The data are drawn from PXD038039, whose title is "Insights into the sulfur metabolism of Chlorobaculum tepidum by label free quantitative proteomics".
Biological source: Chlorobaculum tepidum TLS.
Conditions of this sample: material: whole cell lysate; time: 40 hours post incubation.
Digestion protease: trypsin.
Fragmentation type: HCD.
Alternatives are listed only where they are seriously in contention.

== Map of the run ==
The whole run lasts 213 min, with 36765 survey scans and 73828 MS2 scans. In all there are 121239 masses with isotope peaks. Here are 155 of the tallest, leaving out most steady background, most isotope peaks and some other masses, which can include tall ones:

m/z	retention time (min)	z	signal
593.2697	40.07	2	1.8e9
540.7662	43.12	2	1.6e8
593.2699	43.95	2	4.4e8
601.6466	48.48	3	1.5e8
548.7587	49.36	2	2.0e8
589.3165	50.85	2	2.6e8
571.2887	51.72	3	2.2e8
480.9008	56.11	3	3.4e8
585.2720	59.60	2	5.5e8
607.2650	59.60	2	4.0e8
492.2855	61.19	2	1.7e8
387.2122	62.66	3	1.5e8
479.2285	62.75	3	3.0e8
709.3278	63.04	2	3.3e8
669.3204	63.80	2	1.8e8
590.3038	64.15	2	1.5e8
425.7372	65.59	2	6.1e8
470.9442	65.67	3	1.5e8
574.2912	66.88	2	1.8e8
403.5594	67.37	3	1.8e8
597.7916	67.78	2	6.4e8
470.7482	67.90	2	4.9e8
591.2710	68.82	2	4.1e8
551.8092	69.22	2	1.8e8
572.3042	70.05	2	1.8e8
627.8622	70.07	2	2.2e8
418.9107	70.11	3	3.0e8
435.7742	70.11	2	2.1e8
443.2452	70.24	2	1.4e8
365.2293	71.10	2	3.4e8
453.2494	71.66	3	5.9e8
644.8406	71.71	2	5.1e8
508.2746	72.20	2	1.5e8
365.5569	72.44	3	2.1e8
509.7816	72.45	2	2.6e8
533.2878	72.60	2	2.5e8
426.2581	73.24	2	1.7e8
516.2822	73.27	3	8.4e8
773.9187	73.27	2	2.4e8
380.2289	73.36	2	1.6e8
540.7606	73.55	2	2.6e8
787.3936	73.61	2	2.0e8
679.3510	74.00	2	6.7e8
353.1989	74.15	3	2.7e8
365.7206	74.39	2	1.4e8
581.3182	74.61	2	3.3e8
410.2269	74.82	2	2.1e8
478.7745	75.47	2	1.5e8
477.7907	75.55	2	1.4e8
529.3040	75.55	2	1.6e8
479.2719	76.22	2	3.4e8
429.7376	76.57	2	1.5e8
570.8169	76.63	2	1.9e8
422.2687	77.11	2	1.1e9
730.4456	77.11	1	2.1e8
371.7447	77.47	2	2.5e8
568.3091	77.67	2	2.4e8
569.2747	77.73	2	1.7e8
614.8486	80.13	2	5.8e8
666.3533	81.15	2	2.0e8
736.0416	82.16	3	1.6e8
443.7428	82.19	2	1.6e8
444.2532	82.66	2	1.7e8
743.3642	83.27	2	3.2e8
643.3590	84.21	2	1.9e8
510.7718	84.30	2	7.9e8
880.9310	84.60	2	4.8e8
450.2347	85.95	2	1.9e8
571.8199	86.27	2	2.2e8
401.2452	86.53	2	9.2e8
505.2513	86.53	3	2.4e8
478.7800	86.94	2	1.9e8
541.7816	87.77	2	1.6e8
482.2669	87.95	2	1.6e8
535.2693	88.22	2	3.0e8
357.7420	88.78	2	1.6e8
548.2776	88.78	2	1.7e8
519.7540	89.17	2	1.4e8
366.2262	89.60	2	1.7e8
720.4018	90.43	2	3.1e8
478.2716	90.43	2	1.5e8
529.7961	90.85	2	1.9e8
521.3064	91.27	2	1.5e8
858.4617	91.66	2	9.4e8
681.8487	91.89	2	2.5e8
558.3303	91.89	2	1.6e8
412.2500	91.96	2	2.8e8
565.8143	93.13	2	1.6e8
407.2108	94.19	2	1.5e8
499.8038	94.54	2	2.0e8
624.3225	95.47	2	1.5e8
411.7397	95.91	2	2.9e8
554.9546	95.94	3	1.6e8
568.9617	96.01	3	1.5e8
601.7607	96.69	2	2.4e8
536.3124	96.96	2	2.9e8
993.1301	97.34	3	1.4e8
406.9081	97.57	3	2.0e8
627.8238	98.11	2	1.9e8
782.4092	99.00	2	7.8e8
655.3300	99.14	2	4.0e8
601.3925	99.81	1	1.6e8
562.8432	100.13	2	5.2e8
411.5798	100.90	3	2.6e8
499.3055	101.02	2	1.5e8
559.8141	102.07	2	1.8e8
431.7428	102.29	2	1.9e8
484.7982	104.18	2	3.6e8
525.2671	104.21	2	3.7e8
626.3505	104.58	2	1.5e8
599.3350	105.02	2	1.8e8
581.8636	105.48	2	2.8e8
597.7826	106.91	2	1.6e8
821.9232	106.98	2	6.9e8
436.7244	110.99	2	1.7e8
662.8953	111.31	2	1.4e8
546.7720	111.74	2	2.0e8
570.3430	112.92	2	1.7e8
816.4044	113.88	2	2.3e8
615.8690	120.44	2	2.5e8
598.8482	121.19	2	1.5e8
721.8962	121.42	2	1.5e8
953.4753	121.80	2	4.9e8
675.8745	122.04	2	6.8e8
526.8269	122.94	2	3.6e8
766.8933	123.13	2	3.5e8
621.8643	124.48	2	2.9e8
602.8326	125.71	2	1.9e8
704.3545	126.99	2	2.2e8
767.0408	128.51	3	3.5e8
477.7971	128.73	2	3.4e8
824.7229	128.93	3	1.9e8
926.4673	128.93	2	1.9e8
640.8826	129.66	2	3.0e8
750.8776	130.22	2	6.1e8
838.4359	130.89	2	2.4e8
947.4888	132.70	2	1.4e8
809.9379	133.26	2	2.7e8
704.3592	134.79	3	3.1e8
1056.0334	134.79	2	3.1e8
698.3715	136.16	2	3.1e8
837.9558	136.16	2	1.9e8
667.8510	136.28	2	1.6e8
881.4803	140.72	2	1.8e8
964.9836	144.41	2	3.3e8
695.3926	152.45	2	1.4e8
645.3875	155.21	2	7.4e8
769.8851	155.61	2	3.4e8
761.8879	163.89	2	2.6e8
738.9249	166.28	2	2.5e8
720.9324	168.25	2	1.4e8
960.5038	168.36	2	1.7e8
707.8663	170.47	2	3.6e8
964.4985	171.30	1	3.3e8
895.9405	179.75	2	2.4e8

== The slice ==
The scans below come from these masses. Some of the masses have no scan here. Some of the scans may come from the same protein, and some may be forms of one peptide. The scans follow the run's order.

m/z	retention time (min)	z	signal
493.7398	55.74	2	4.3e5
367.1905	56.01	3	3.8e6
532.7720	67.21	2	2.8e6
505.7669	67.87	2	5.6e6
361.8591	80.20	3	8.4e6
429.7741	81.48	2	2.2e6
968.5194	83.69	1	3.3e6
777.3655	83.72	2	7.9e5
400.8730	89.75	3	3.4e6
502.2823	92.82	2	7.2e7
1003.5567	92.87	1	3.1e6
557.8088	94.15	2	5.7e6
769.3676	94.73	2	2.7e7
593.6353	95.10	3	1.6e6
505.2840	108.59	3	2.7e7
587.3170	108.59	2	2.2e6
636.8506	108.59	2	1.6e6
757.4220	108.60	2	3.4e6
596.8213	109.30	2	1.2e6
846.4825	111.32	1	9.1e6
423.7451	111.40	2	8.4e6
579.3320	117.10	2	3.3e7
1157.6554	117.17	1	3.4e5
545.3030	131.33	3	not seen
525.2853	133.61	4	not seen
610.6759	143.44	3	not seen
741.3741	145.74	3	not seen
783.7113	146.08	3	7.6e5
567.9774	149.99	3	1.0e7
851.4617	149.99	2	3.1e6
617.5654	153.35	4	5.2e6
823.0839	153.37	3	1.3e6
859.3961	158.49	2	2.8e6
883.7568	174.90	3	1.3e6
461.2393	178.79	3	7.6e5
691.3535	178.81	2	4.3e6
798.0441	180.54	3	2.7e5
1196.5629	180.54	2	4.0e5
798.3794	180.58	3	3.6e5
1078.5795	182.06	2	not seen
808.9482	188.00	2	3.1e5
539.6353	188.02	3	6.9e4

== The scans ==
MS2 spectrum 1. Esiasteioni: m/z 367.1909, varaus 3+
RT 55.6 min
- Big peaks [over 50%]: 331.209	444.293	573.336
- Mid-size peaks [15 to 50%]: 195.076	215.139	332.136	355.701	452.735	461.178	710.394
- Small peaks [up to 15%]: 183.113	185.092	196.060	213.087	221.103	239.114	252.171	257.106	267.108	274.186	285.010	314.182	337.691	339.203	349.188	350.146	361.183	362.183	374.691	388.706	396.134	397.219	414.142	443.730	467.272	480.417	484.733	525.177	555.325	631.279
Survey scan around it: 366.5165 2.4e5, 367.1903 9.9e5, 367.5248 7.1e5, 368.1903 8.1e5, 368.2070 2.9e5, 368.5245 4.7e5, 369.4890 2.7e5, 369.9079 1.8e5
Best match: LEM(ox)HELGVR (99%)
Matched peaks: 215.139 = a2, 239.114 = internal HE-CO, 267.108 = internal HE, 274.186 = y2, 314.182 = y3-NH3, 331.209 = y3, 355.701 = y6 2+, 361.183 = p-H2O 3+, 396.134 = internal EM(ox)H-H2O, 414.142 = internal EM(ox)H, 444.293 = y4, 484.733 = y8-H2O 2+, 555.325 = y5-H2O, 573.336 = y5, 710.394 = y6

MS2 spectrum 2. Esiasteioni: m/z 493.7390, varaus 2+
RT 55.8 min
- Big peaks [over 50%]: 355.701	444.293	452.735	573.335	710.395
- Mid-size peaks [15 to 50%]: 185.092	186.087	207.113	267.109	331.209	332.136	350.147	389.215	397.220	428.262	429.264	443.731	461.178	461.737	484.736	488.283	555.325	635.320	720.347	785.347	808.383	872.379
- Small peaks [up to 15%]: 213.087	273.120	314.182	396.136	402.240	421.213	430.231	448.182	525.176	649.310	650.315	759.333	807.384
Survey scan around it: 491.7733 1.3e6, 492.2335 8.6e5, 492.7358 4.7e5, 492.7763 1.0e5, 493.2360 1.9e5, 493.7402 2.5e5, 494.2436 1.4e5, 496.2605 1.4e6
Compared with scan 1, the neutral mass is about 113.09 Da lighter. The peaks in common include that scan's y3, y4, y5, y6 and y6 2+.
Best match: EM(ox)HELGVR (99%)
Matched peaks: 213.087 = b2-CH4SO, 267.109 = internal HE, 314.182 = y3-NH3, 331.209 = y3, 350.147 = b3-CH4SO, 355.701 = y6 2+, 396.136 = b3-H2O, 444.293 = y4, 484.736 = p-H2O 2+, 525.176 = b4-H2O, 555.325 = y5-H2O, 573.335 = y5, 710.395 = y6

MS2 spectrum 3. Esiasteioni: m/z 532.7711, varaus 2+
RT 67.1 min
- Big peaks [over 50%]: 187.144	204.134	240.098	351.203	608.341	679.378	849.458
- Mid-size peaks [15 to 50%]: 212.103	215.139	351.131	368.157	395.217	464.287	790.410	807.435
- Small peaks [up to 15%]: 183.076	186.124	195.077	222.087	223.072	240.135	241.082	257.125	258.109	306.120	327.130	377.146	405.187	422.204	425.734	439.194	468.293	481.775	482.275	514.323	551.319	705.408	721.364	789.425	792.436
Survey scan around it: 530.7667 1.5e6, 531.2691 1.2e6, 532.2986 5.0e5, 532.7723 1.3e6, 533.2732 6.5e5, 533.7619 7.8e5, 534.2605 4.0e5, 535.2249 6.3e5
Best match: EQQAGSLFGK (99%)
Matched peaks: 186.124 = y2-H2O, 204.134 = y2, 240.098 = b2-H2O, 241.082 = b2-NH3, 257.125 = internal QQ, 258.109 = b2, 351.203 = y3, 368.157 = b3-H2O, 395.217 = y8-H2O 2+, 439.194 = b4-H2O, 464.287 = y4, 551.319 = y5, 608.341 = y6, 679.378 = y7, 789.425 = y8-H2O, 790.410 = y8-NH3, 807.435 = y8

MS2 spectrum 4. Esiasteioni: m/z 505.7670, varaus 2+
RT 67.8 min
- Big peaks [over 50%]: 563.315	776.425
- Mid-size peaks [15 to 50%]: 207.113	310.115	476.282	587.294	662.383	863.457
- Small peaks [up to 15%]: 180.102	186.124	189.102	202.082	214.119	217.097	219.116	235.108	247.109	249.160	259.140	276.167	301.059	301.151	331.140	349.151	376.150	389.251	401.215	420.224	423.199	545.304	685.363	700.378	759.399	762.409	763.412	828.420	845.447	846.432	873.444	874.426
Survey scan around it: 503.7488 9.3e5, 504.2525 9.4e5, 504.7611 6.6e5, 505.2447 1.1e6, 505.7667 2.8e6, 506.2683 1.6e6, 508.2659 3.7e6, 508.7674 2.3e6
Best match: FSNVSSLTR (99%)
Matched peaks: 186.124 = internal NV-CO, 202.082 = internal SN, 207.113 = a2, 214.119 = internal NV, 217.097 = b2-H2O, 235.108 = b2, 259.140 = y2-NH3, 276.167 = y2, 301.151 = internal SNV, 331.140 = b3-H2O, 349.151 = b3, 389.251 = y3, 476.282 = y4, 545.304 = y5-H2O, 563.315 = y5, 662.383 = y6, 759.399 = y7-NH3, 776.425 = y7, 845.447 = y8-H2O, 846.432 = y8-NH3, 863.457 = y8

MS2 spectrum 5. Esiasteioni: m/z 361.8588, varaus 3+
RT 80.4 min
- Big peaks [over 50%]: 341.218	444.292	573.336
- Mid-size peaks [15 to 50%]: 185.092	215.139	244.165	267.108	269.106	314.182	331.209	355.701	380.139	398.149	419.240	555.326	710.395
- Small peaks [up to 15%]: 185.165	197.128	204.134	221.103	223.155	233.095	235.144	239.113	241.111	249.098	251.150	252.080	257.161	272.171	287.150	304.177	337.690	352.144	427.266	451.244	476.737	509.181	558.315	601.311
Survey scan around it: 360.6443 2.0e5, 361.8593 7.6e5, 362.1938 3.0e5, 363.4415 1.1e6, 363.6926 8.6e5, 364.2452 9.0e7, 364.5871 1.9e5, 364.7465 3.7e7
Against scan 1, this peptide measures about 16.00 Da lighter. The peaks in common include that scan's y3, y4, y5, y6 and y6 2+.
Best match: LEMHELGVR (99%)
Matched peaks: 215.139 = a2, 239.113 = internal HE-CO, 241.111 = internal MH-CO, 249.098 = internal HE-H2O, 257.161 = y2-NH3, 267.108 = internal HE, 269.106 = internal MH, 314.182 = y3-NH3, 331.209 = y3, 355.701 = y6 2+, 380.139 = internal EMH-H2O, 398.149 = internal EMH, 427.266 = y4-NH3, 444.292 = y4, 476.737 = y8-H2O 2+, 555.326 = y5-H2O, 573.336 = y5, 710.395 = y6

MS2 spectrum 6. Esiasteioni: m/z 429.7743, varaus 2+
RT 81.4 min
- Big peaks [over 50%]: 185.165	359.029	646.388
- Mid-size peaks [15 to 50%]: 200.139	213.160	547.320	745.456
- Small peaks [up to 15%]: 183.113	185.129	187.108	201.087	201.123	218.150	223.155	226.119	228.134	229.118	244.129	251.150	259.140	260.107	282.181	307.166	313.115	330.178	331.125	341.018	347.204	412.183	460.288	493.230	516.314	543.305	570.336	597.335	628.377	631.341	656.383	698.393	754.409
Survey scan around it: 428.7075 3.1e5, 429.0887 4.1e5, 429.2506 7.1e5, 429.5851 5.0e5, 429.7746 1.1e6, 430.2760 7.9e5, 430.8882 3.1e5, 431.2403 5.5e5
Best match: IVVSIATR (99%)
Matched peaks: 183.113 = internal SI-H2O, 185.129 = internal IA, 185.165 = a2, 187.108 = internal VS, 201.123 = internal SI, 213.160 = b2, 259.140 = y2-NH3, 330.178 = y3-NH3, 347.204 = y3, 460.288 = y4, 547.320 = y5, 628.377 = y6-H2O, 646.388 = y6, 745.456 = y7

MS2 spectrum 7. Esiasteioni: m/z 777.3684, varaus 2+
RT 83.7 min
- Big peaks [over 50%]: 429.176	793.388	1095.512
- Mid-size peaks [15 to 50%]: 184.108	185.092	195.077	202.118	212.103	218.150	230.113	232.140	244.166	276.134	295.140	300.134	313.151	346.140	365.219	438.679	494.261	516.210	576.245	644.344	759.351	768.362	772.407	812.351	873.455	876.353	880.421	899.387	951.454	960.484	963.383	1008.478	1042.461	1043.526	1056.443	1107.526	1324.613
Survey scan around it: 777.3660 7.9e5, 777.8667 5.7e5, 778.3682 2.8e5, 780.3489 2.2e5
Best match: QTTQSGASPW(ox)EFAK (70%); other (30%)
Matched peaks: 185.092 = internal SP, 202.118 = a2, 212.103 = b2-H2O, 218.150 = y2, 230.113 = b2, 300.134 = internal PW(ox), 313.151 = b3-H2O, 365.219 = y3, 429.176 = internal PW(ox)E, 494.261 = y4, 516.210 = internal SPW(ox)E, 576.245 = internal PW(ox)EF, 768.362 = p-H2O 2+, 793.388 = y6, 880.421 = y7, 951.454 = y8, 1008.478 = y9, 1042.461 = b10-H2O, 1095.512 = y10, 1324.613 = y12

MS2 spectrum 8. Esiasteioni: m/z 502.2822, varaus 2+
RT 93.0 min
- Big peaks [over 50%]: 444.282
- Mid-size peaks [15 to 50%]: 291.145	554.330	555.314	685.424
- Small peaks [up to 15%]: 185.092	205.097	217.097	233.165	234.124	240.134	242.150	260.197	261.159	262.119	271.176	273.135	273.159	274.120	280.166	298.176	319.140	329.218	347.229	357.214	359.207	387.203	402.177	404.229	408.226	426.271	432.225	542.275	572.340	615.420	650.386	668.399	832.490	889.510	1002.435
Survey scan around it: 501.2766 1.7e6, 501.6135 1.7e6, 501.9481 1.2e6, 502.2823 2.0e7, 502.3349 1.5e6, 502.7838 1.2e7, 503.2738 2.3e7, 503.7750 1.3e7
Best match: GGGFLQPSIK (99%)
Matched peaks: 185.092 = internal PS, 205.097 = internal GF, 233.165 = internal FL-CO, 242.150 = internal LQ, 260.197 = y2, 261.159 = internal FL, 262.119 = internal GGF, 280.166 = internal PSI-H2O, 291.145 = a4, 298.176 = internal PSI, 319.140 = b4, 329.218 = y3-H2O, 347.229 = y3, 404.229 = a5, 426.271 = y4-H2O, 432.225 = b5, 444.282 = y4, 542.275 = b6-H2O, 554.330 = y5-H2O, 555.314 = y5-NH3, 572.340 = y5, 668.399 = y6-NH3, 685.424 = y6, 832.490 = y7, 889.510 = y8

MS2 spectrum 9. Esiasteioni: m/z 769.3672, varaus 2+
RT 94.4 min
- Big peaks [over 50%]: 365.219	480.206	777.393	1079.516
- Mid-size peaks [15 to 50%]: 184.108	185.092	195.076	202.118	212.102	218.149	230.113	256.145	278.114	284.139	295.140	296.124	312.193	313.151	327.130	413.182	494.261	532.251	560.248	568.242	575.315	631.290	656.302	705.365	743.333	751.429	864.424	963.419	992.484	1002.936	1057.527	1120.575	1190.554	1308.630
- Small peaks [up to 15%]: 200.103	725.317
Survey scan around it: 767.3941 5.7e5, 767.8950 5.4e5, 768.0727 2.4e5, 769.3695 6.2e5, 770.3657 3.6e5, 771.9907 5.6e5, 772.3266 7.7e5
Best match: QTTQSGASPWEFAK (99%)
Matched peaks: 185.092 = internal SP, 202.118 = a2, 212.102 = b2-H2O, 218.149 = y2, 230.113 = b2, 256.145 = internal PW-CO, 284.139 = internal PW, 313.151 = b3-H2O, 365.219 = y3, 413.182 = internal PWE, 494.261 = y4, 560.248 = internal PWEF, 631.290 = internal PWEFA, 656.302 = b7-H2O, 743.333 = b8-H2O, 777.393 = y6, 864.424 = y7, 992.484 = y9, 1079.516 = y10, 1190.554 = y11-NH3, 1308.630 = y12

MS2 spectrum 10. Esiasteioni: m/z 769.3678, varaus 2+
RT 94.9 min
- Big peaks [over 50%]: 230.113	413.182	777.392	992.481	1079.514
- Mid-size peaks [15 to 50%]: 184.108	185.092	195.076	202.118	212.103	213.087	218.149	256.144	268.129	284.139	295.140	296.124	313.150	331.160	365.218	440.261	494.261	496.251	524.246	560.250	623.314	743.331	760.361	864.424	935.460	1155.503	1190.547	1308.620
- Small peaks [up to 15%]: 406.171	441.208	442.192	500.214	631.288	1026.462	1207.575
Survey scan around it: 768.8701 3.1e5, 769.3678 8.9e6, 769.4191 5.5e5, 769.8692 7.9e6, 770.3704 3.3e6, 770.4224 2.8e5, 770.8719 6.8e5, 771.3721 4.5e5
Same precursor as scan 9. The peaks in common include scan 9's y2, y3, y4, y6, y7, y9, y10 and y12.
Best match: QTTQSGASPWEFAK (99%)
Matched peaks: 185.092 = internal SP, 202.118 = a2, 212.103 = b2-H2O, 213.087 = b2-NH3, 218.149 = y2, 230.113 = b2, 256.144 = internal PW-CO, 284.139 = internal PW, 313.150 = b3-H2O, 331.160 = b3, 365.218 = y3, 413.182 = internal PWE, 441.208 = b4-H2O, 442.192 = b4-NH3, 494.261 = y4, 500.214 = internal SPWE, 560.250 = internal PWEF, 631.288 = internal PWEFA, 743.331 = b8-H2O, 760.361 = p-H2O 2+, 777.392 = y6, 864.424 = y7, 935.460 = y8, 992.481 = y9, 1026.462 = b10-H2O, 1079.514 = y10, 1155.503 = b11-H2O, 1190.547 = y11-NH3, 1207.575 = y11, 1308.620 = y12

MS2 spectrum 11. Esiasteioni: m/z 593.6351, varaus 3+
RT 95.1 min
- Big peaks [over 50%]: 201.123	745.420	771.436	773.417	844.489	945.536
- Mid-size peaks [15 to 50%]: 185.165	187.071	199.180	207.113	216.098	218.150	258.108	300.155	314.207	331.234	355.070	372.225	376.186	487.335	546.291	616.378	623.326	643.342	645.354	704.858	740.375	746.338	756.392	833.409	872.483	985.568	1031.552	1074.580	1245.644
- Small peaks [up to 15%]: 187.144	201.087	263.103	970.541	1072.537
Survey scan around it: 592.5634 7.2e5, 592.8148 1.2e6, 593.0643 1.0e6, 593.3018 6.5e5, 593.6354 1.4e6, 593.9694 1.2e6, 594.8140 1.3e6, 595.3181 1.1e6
Best match: ADLTSGDIAALAETM(ox)KR (60%); other (40%)
Matched peaks: 187.071 = b2, 300.155 = b3, 376.186 = y6 2+, 740.375 = y14 2+
Probably co-isolated: TVLVQVADNVK, charge 2, m/z 593.35; its peaks: 201.123 = b2, 314.207 = b3, 546.291 = y5, 645.354 = y6, 773.417 = y7, 872.483 = y8, 985.568 = y9

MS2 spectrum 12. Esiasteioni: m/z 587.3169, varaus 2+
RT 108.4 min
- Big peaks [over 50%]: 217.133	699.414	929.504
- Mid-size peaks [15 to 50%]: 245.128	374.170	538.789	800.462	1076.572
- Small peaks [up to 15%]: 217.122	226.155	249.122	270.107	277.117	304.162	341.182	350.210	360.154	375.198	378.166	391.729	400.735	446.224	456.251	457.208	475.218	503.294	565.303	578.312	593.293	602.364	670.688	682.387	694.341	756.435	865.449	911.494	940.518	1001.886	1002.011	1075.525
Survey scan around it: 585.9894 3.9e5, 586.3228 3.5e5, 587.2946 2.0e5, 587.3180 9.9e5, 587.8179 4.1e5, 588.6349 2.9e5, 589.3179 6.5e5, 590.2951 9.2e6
Best match: PFETPVKAER (99%)
Matched peaks: 217.133 = a2, 245.128 = b2, 249.122 = internal FE-CO, 277.117 = internal FE, 304.162 = y2, 350.210 = y6 2+, 360.154 = internal FET-H2O, 374.170 = b3, 375.198 = y3, 378.166 = internal FET, 391.729 = y7-H2O 2+, 400.735 = y7 2+, 456.251 = y8-H2O 2+, 457.208 = b4-H2O, 475.218 = b4, 503.294 = y4, 538.789 = y9 2+, 578.312 = p-H2O 2+, 602.364 = y5, 682.387 = y6-NH3, 699.414 = y6, 800.462 = y7, 911.494 = y8-H2O, 929.504 = y8, 1076.572 = y9

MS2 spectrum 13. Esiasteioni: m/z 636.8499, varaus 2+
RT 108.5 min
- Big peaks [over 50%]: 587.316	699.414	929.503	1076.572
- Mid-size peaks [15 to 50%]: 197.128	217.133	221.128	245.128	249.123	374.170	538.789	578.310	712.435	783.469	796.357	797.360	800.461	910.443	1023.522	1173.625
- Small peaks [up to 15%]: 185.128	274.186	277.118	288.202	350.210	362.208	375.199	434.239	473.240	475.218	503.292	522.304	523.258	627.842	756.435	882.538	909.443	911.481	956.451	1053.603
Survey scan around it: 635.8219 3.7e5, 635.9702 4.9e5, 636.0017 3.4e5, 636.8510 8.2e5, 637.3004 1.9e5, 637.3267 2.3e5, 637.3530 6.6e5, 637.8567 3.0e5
Against scan 12, the neutral mass is about 99.07 Da heavier. The two peak together, so the shorter may have broken off the longer in the ion source. The peaks in common include that scan's y3, y4, y6, y6 2+, y7, y8, y9 and y9 2+. Moved by the same mass: that scan's b3 to 473.240 (b4 here).
Best match: VPFETPVKAER (99%)
Matched peaks: 197.128 = b2, 217.133 = internal PF-CO, 245.128 = internal PF, 249.123 = internal FE-CO, 277.118 = internal FE, 350.210 = y6 2+, 374.170 = internal PFE, 375.199 = y3, 473.240 = b4, 475.218 = internal PFET, 503.292 = y4, 538.789 = y9 2+, 578.310 = y10-H2O 2+, 587.316 = y10 2+, 627.842 = p-H2O 2+, 699.414 = y6, 800.461 = y7, 929.503 = y8, 1076.572 = y9, 1173.625 = y10

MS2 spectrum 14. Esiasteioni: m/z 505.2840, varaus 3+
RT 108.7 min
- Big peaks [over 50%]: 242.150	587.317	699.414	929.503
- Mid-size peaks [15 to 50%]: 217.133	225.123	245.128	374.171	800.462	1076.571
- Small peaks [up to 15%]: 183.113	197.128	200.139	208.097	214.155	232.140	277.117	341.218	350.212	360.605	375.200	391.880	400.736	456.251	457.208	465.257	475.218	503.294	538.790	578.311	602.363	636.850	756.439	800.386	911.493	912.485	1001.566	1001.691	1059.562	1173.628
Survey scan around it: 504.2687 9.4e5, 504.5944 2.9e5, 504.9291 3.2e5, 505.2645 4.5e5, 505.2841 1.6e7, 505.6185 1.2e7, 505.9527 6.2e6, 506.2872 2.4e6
Compared with scan 13, the neutral mass is about 241.14 Da heavier. The two peak together, so the shorter may have broken off the longer in the ion source. Recurring here: that scan's y6, y6 2+, y7, y8, y9, y9 2+, y10 and y10 2+.
Best match: LQVPFETPVKAER (99%)
Matched peaks: 197.128 = internal VP, 200.139 = internal KA, 214.155 = a2, 217.133 = internal PF-CO, 225.123 = b2-NH3, 242.150 = b2, 245.128 = internal PF, 277.117 = internal FE, 341.218 = b3, 350.212 = y6 2+, 374.171 = internal PFE, 375.200 = y3, 391.880 = y10 3+, 400.736 = y7 2+, 456.251 = y8-H2O 2+, 465.257 = y8 2+, 475.218 = internal PFET, 503.294 = y4, 538.790 = y9 2+, 578.311 = y10-H2O 2+, 587.317 = y10 2+, 602.363 = y5, 636.850 = y11 2+, 699.414 = y6, 800.462 = y7, 911.493 = y8-H2O, 912.485 = b8, 929.503 = y8, 1076.571 = y9, 1173.628 = y10

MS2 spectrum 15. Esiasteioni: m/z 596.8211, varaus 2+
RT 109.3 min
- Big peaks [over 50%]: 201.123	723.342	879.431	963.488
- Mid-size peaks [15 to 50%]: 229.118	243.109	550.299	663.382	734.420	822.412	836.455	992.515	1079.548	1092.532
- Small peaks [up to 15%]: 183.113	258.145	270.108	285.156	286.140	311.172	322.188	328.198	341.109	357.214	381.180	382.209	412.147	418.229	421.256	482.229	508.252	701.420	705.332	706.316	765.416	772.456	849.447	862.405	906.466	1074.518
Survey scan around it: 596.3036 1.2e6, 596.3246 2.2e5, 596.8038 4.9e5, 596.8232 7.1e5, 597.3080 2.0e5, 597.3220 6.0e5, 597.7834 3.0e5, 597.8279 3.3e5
Best match: LSIGVQSFADR (99%)
Matched peaks: 183.113 = b2-H2O, 201.123 = b2, 258.145 = internal SIG, 285.156 = internal GVQ, 357.214 = internal SIGV, 508.252 = y4, 705.332 = y6-H2O, 706.316 = y6-NH3, 723.342 = y6, 822.412 = y7, 862.405 = y8-NH3, 879.431 = y8, 992.515 = y9, 1079.548 = y10
Probably co-isolated: VEGGDALEVFR, charge 2, m/z 596.30; its peaks: 229.118 = b2, 286.140 = b3, 322.188 = y2, 421.256 = y3, 550.299 = y4, 663.382 = y5, 734.420 = y6, 849.447 = y7, 906.466 = y8, 963.488 = y9, 1092.532 = y10

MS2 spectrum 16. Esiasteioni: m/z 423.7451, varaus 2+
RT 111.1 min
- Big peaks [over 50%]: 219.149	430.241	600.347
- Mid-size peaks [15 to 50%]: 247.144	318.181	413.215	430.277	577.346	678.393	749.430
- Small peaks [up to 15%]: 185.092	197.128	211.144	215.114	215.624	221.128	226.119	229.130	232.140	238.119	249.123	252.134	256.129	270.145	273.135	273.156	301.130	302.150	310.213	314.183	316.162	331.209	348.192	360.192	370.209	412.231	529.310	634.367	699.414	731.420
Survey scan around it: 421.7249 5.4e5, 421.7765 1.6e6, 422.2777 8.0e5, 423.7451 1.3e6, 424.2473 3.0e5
Best match: FVAVPSAR (98%)
Matched peaks: 185.092 = internal PS, 197.128 = internal VP, 215.624 = y4 2+, 219.149 = a2, 238.119 = internal PSA-H2O, 247.144 = b2, 256.129 = internal PSA, 316.162 = y3-NH3, 318.181 = b3, 412.231 = y4-H2O, 413.215 = y4-NH3, 430.241 = y4, 529.310 = y5, 600.347 = y6, 699.414 = y7

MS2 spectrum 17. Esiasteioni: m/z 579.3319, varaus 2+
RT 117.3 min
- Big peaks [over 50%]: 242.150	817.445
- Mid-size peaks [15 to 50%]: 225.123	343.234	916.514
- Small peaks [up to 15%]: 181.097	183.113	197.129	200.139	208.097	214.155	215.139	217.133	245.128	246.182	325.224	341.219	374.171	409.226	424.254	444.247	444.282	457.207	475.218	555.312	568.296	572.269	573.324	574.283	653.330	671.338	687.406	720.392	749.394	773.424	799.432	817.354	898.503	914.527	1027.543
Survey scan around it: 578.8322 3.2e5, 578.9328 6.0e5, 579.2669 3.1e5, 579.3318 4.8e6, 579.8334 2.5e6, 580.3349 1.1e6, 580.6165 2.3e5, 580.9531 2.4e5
Relative to scan 14, this peptide measures about 356.18 Da lighter. The peaks in common include scan 14's b2 and b3. Shifted by that mass: that scan's y5 to 246.182 (y2 here), y6 to 343.234 (y3 here), y7 to 444.282 (y4 here), y8 to 573.324 (y5 here), y9 to 720.392 (y6 here).
Best match: LQVPFETPVK (99%)
Matched peaks: 197.129 = internal VP, 214.155 = a2, 217.133 = internal PF-CO, 225.123 = b2-NH3, 242.150 = b2, 245.128 = internal PF, 246.182 = y2, 325.224 = y3-H2O, 341.219 = b3, 343.234 = y3, 374.171 = internal PFE, 409.226 = y7 2+, 444.282 = y4, 475.218 = internal PFET, 555.312 = y5-H2O, 572.269 = internal PFETP, 573.324 = y5, 671.338 = internal PFETPV, 720.392 = y6, 799.432 = y7-H2O, 817.445 = y7, 898.503 = y8-H2O, 916.514 = y8, 1027.543 = y9-NH3

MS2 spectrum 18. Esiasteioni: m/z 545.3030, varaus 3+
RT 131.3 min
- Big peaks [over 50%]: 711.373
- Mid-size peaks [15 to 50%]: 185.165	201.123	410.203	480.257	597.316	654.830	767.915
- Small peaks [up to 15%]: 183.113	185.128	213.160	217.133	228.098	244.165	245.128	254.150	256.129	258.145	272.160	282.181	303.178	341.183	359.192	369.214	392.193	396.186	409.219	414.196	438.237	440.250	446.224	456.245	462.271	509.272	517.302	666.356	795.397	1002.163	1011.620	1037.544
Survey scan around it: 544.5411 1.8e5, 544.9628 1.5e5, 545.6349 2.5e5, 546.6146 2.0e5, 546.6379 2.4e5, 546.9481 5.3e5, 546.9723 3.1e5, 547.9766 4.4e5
Best match: VLIDRIEESVAYAR (99%)
Matched peaks: 185.165 = a2, 213.160 = b2, 258.145 = internal SVA, 392.193 = y3-NH3, 409.219 = y3, 480.257 = y4, 597.316 = y10 2+, 654.830 = y11 2+, 666.356 = y6, 711.373 = y12 2+, 767.915 = y13 2+, 795.397 = y7

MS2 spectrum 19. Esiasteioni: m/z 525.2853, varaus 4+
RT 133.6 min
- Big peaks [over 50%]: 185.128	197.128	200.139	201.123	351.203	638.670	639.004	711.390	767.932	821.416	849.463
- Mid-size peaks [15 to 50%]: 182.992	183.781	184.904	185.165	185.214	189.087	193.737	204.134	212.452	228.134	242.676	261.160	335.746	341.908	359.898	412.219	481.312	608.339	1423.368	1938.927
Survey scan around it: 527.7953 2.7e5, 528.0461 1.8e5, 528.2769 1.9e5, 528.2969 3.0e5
Relative to scan 3, the neutral mass is about 1033.58 Da heavier. The peaks in common include scan 3's y2, y3 and y6.
Best match: ALTDYLTKKEQQAGSLFGK (90%)
Matched peaks: 185.128 = b2, 204.134 = y2, 351.203 = y3, 608.339 = y6, 638.670 = y17 3+, 639.004 = y17 3+ isotope, 711.390 = y13 2+, 767.932 = y14 2+, 849.463 = y15 2+

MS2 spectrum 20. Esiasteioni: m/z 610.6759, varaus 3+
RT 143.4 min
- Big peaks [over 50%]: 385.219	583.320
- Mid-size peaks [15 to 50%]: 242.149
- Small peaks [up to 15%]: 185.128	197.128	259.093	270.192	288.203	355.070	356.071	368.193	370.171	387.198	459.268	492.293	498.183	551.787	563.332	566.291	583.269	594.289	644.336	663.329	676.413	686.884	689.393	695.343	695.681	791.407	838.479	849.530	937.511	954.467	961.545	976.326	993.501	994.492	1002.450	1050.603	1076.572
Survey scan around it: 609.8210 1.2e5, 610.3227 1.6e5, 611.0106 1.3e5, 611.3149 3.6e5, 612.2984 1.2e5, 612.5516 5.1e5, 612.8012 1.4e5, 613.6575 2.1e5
Best match: KTLDPAKDGLDIALFGR (90%)
Matched peaks: 492.293 = y4, 563.332 = y5, 676.413 = y6, 686.884 = y13 2+, 961.545 = y9, 1076.572 = y10

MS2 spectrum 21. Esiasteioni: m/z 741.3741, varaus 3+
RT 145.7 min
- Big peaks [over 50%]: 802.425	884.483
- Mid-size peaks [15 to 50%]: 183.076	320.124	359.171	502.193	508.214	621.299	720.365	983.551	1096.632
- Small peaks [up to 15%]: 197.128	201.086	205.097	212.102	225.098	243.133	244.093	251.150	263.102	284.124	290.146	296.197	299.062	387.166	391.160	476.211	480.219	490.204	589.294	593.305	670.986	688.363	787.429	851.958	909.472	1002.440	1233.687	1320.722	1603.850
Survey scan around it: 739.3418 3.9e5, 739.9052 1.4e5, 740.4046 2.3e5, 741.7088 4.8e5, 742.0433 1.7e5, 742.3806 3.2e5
Best match: EAGFDVPGESHIVPVVLGEDR (99%)
Matched peaks: 183.076 = b2-H2O, 197.128 = internal VP, 201.086 = b2, 205.097 = internal GF, 225.098 = internal SH, 251.150 = internal HI, 263.102 = internal FD, 284.124 = internal PGE, 290.146 = y2, 296.197 = internal VPV, 320.124 = internal GFD, 387.166 = b4-H2O, 391.160 = internal AGFD, 476.211 = y4, 502.193 = b5-H2O, 508.214 = internal PGESH, 589.294 = y5, 621.299 = internal PGESHI, 688.363 = y6, 787.429 = y7, 802.425 = y15 2+, 851.958 = y16 2+, 884.483 = y8, 909.472 = y17 2+, 983.551 = y9, 1096.632 = y10, 1233.687 = y11, 1320.722 = y12, 1603.850 = y15

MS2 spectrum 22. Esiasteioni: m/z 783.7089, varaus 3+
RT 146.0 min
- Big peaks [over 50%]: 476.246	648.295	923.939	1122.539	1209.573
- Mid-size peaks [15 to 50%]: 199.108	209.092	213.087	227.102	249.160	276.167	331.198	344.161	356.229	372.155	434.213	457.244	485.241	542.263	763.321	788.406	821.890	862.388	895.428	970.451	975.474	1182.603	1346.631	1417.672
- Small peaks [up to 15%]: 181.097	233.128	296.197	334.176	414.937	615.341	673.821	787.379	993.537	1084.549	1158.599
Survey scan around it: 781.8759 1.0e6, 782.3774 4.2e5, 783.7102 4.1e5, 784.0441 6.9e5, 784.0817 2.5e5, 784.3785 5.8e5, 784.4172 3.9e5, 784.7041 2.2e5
Best match: EPYLGFGPAAHSFLVDGDAETR (99%)
Matched peaks: 199.108 = a2, 209.092 = b2-H2O, 227.102 = b2, 276.167 = y2, 334.176 = internal YLG, 372.155 = b3-H2O, 476.246 = y4, 485.241 = b4-H2O, 542.263 = b5-H2O, 648.295 = y6, 673.821 = y12 2+, 763.321 = y7, 821.890 = y16 2+, 862.388 = y8, 895.428 = y17 2+, 923.939 = y18 2+, 975.474 = y9, 1122.539 = y10, 1209.573 = y11, 1346.631 = y12, 1417.672 = y13

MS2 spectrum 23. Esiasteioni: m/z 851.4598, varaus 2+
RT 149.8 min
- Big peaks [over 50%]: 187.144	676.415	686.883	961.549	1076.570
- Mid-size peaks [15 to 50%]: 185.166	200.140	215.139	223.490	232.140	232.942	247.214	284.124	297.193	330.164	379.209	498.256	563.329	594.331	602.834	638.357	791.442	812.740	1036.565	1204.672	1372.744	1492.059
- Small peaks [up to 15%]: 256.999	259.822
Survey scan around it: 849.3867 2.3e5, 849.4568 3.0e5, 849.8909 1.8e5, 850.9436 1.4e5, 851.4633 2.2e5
Compared with scan 20, this peptide measures about 128.10 Da lighter. Shared peaks include scan 20's y5, y6, y9, y10 and y13 2+.
Best match: TLDPAKDGLDIALFGR (99%)
Matched peaks: 187.144 = a2, 200.140 = internal AK, 215.139 = b2, 232.140 = y2, 284.124 = internal DPA, 297.193 = internal PAK, 330.164 = b3, 379.209 = y3, 498.256 = b5, 563.329 = y5, 594.331 = y11-NH3 2+, 602.834 = y11 2+, 638.357 = y12 2+, 676.415 = y6, 686.883 = y13 2+, 791.442 = y7, 961.549 = y9, 1076.570 = y10, 1204.672 = y11

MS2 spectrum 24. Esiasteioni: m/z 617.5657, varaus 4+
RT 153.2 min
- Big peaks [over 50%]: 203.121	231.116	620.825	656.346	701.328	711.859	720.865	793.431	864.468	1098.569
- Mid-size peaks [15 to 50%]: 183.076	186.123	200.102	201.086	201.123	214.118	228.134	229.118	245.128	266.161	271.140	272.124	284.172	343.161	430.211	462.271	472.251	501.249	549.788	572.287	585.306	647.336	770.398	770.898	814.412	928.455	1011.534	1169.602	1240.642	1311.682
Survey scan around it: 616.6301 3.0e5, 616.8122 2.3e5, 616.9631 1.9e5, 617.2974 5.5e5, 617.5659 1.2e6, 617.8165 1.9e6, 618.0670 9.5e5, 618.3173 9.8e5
Best match: MVAQAAELNVEAAASFAHAISTHK (99%)
Matched peaks: 183.076 = internal AE-H2O, 186.123 = internal NV-CO, 200.102 = internal AQ, 201.086 = internal AE, 201.123 = internal IS, 203.121 = a2, 214.118 = internal NV, 228.134 = internal LN, 229.118 = internal VE, 231.116 = b2, 266.161 = y2-H2O, 271.140 = internal AQA, 272.124 = internal AAE, 284.172 = y2, 343.161 = internal NVE, 430.211 = b4, 472.251 = y4, 501.249 = b5, 549.788 = y10 2+, 572.287 = b6, 585.306 = y11 2+, 620.825 = y12 2+, 647.336 = y13-H2O 2+, 656.346 = y13 2+, 701.328 = b7, 711.859 = y14-H2O 2+, 720.865 = y14 2+, 770.398 = y15 2+, 770.898 = y15 2+ isotope, 793.431 = y7, 814.412 = b8, 864.468 = y8, 928.455 = b9, 1011.534 = y9, 1098.569 = y10, 1169.602 = y11, 1240.642 = y12, 1311.682 = y13

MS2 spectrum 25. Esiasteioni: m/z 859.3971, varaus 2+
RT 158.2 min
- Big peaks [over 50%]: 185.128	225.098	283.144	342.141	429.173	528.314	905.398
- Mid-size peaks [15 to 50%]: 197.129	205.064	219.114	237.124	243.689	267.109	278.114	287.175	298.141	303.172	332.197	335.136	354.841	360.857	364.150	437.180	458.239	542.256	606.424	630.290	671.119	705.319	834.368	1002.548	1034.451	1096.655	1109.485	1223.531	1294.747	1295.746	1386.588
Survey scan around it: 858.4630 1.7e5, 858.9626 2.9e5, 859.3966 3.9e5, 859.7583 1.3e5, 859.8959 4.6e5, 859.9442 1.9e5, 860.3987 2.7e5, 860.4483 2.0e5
Best match: LAFYNGFAEYLSHEG (99%)
Matched peaks: 185.128 = b2, 219.114 = internal AF, 225.098 = internal SH, 267.109 = internal HE, 278.114 = internal YN, 332.197 = b3, 335.136 = internal YNG, 342.141 = y3, 364.150 = internal AEY, 429.173 = y4, 542.256 = y5, 705.319 = y6, 834.368 = y7, 905.398 = y8, 1034.451 = y9-H2O, 1109.485 = y10, 1223.531 = y11, 1386.588 = y12

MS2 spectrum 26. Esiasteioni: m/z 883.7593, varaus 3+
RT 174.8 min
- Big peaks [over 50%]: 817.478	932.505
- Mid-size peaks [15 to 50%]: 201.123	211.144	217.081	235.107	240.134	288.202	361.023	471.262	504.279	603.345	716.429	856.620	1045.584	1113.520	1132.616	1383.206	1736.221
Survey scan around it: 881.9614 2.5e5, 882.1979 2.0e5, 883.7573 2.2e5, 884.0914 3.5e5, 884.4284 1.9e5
Best match: EKEFTFGGEDETFSIDTLVSEIR (90%)
Matched peaks: 201.123 = internal SI, 217.081 = internal DT, 235.107 = internal FS, 240.134 = b2-H2O, 288.202 = y2, 504.279 = y4, 603.345 = y5, 716.429 = y6, 817.478 = y7, 932.505 = y8, 1045.584 = y9, 1132.616 = y10

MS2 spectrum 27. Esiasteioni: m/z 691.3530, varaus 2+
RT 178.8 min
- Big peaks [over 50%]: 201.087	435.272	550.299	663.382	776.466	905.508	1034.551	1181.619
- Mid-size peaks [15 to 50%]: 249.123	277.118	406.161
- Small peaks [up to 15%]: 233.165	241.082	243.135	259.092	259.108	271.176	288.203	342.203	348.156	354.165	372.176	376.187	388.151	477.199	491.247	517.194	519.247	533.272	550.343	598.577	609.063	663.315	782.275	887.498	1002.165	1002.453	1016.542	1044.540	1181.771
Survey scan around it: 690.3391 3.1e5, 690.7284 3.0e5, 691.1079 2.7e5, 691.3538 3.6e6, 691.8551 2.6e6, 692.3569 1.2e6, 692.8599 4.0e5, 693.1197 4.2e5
Best match: AEFEELLDFIR (99%)
Matched peaks: 201.087 = b2, 241.082 = internal EE-H2O, 243.135 = internal EL, 249.123 = internal EF-CO, 259.092 = internal EE, 259.108 = internal EF-H2O, 271.176 = y2-NH3, 277.118 = internal EF, 288.203 = y2, 342.203 = internal LLD, 348.156 = b3, 354.165 = internal EEL-H2O, 372.176 = internal EEL, 376.187 = internal LDF, 388.151 = internal EFE-H2O, 406.161 = internal EFE, 435.272 = y3, 477.199 = b4, 519.247 = internal FEEL, 533.272 = y4-NH3, 550.299 = y4, 663.382 = y5, 776.466 = y6, 887.498 = y7-H2O, 905.508 = y7, 1016.542 = y8-H2O, 1034.551 = y8, 1181.619 = y9

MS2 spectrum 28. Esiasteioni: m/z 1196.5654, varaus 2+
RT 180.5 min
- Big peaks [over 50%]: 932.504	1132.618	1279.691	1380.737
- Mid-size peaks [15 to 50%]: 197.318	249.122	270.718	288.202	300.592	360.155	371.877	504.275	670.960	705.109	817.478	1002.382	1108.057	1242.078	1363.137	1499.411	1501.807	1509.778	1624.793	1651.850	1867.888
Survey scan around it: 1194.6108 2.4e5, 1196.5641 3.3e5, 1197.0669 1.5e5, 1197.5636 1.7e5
Relative to scan 26, this peptide measures about 257.14 Da lighter. Shared peaks include scan 26's y2, y4, y7, y8 and y10.
Best match: EFTFGGEDETFSIDTLVSEIR (99%)
Matched peaks: 249.122 = a2, 288.202 = y2, 360.155 = b3-H2O, 504.275 = y4, 817.478 = y7, 932.504 = y8, 1132.618 = y10, 1279.691 = y11, 1380.737 = y12, 1509.778 = y13, 1624.793 = y14, 1867.888 = y17

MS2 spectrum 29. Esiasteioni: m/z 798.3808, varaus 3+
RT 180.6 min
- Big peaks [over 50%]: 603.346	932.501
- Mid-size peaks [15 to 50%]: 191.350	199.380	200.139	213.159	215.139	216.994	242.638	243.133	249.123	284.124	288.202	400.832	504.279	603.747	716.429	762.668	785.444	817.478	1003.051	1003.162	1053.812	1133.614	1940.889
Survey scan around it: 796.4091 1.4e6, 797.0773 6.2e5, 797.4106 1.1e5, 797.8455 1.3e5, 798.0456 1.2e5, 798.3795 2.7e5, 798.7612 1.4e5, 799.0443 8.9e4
Best match: EFTFGGEDETFSIDTLVSEIR with an M+1 precursor (90%)
Matched peaks: 213.159 = internal LV, 215.139 = internal TL, 243.133 = internal EI, 249.123 = a2, 288.202 = y2, 504.279 = y4, 603.346 = y5, 716.429 = y6, 817.478 = y7, 932.501 = y8

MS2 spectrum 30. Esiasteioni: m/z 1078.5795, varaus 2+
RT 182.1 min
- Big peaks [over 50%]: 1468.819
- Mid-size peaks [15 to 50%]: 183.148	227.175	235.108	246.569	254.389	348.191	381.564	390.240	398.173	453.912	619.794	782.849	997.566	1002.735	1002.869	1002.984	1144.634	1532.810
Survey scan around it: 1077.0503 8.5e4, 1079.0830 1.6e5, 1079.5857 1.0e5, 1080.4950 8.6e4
Best match: LLYAYPLNFPLEVISTM(ox)R (60%); other (40%)
Matched peaks: 227.175 = b2, 390.240 = b3, 997.566 = y9-CH4SO, 1144.634 = y10-CH4SO, 1468.819 = y13-CH4SO, 1532.810 = y13

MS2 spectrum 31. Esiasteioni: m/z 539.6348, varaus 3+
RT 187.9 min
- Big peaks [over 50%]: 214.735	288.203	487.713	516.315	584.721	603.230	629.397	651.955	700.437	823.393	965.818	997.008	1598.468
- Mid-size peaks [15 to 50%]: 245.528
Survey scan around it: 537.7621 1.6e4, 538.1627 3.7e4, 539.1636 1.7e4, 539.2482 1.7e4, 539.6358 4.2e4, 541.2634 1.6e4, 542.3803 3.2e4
Best match: ESTLPEFLALLDIR (90%)
Matched peaks: 288.203 = y2, 516.315 = y4, 629.397 = y5, 700.437 = y6

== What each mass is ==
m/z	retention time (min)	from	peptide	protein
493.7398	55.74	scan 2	EM(ox)HELGVR	CRISPR-associated protein, CT1975 family (Q8KB23)
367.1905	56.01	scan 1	LEM(ox)HELGVR	CRISPR-associated protein, CT1975 family (Q8KB23)
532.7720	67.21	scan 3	EQQAGSLFGK	CRISPR-associated protein, CT1975 family (Q8KB23)
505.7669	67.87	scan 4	FSNVSSLTR	Heme chaperone HemW (Q8KAY8)
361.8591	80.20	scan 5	LEMHELGVR	CRISPR-associated protein, CT1975 family (Q8KB23)
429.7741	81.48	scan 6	IVVSIATR	hydD
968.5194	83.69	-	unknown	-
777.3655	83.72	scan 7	QTTQSGASPW(ox)EFAK (uncertain)	CRISPR-associated protein, CT1975 family (Q8KB23), if the peptide is right
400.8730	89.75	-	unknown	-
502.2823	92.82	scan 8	GGGFLQPSIK	CRISPR-associated protein, CT1975 family (Q8KB23)
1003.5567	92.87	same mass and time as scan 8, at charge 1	GGGFLQPSIK	CRISPR-associated protein, CT1975 family (Q8KB23)
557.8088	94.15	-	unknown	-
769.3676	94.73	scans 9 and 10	QTTQSGASPWEFAK	CRISPR-associated protein, CT1975 family (Q8KB23)
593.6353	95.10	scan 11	ADLTSGDIAALAETM(ox)KR (uncertain)	bioF-2, if the peptide is right
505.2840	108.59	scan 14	LQVPFETPVKAER	CRISPR-associated protein, CT1975 family (Q8KB23)
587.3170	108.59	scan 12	PFETPVKAER	CRISPR-associated protein, CT1975 family (Q8KB23)
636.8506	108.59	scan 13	VPFETPVKAER	CRISPR-associated protein, CT1975 family (Q8KB23)
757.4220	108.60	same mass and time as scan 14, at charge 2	LQVPFETPVKAER	CRISPR-associated protein, CT1975 family (Q8KB23)
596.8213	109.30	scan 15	LSIGVQSFADR	Heme chaperone HemW (Q8KAY8)
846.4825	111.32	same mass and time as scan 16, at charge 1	FVAVPSAR	CRISPR-associated protein, CT1975 family (Q8KB23)
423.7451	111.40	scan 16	FVAVPSAR	CRISPR-associated protein, CT1975 family (Q8KB23)
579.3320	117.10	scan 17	LQVPFETPVK	CRISPR-associated protein, CT1975 family (Q8KB23)
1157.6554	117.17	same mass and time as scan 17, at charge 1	LQVPFETPVK	CRISPR-associated protein, CT1975 family (Q8KB23)
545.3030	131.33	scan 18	VLIDRIEESVAYAR	rimO
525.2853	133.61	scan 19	ALTDYLTKKEQQAGSLFGK	CRISPR-associated protein, CT1975 family (Q8KB23)
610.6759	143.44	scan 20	KTLDPAKDGLDIALFGR	CRISPR-associated protein, CT1975 family (Q8KB23)
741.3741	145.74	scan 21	EAGFDVPGESHIVPVVLGEDR	bioF-2
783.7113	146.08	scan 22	EPYLGFGPAAHSFLVDGDAETR	Heme chaperone HemW (Q8KAY8)
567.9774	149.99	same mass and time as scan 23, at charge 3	TLDPAKDGLDIALFGR	CRISPR-associated protein, CT1975 family (Q8KB23)
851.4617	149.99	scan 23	TLDPAKDGLDIALFGR	CRISPR-associated protein, CT1975 family (Q8KB23)
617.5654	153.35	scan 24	MVAQAAELNVEAAASFAHAISTHK	CRISPR-associated protein, CT1975 family (Q8KB23)
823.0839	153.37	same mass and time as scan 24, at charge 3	MVAQAAELNVEAAASFAHAISTHK	CRISPR-associated protein, CT1975 family (Q8KB23)
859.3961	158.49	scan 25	LAFYNGFAEYLSHEG	hydD
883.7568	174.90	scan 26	EKEFTFGGEDETFSIDTLVSEIR	CRISPR-associated protein, CT1975 family (Q8KB23)
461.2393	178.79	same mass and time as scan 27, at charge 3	AEFEELLDFIR	rimO
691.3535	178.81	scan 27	AEFEELLDFIR	rimO
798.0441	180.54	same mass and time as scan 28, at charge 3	EFTFGGEDETFSIDTLVSEIR	CRISPR-associated protein, CT1975 family (Q8KB23)
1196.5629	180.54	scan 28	EFTFGGEDETFSIDTLVSEIR	CRISPR-associated protein, CT1975 family (Q8KB23)
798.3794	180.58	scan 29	EFTFGGEDETFSIDTLVSEIR with an M+1 precursor	CRISPR-associated protein, CT1975 family (Q8KB23)
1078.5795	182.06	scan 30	LLYAYPLNFPLEVISTM(ox)R (uncertain)	rimO, if the peptide is right
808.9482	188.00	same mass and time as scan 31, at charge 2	ESTLPEFLALLDIR	hydD
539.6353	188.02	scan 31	ESTLPEFLALLDIR	hydD

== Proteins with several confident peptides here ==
- Scans 1, 2, 3, 5, 8, 9, 10, 12, 13, 14, 16, 17, 19, 20, 23, 24, 26, 28 and 29: 16 peptides of CRISPR-associated protein, CT1975 family (CT1975, Q8KB23). These scans cover residues 56-64, 142-182, 247-268 and 277-341 of its 348 residues. Scan 7 may belong here too.
- Scans 4, 15 and 22: 3 peptides of Heme chaperone HemW (CT2010, Q8KAY8). These scans cover residues 114-124 and 254-284 of its 375 residues.
- Scans 6, 25 and 31: 3 peptides of Hydrogenase/sulfur reductase, delta subunit (hydD, Q8KB96). These scans cover residues 32-45, 152-159 and 241-255 of its 255 residues.
- Scans 18 and 27: 2 peptides of Ribosomal protein uS12 methylthiotransferase RimO (rimO, Q8KCL7). These scans cover residues 305-315 and 376-389 of its 434 residues. Scan 30 may belong here too.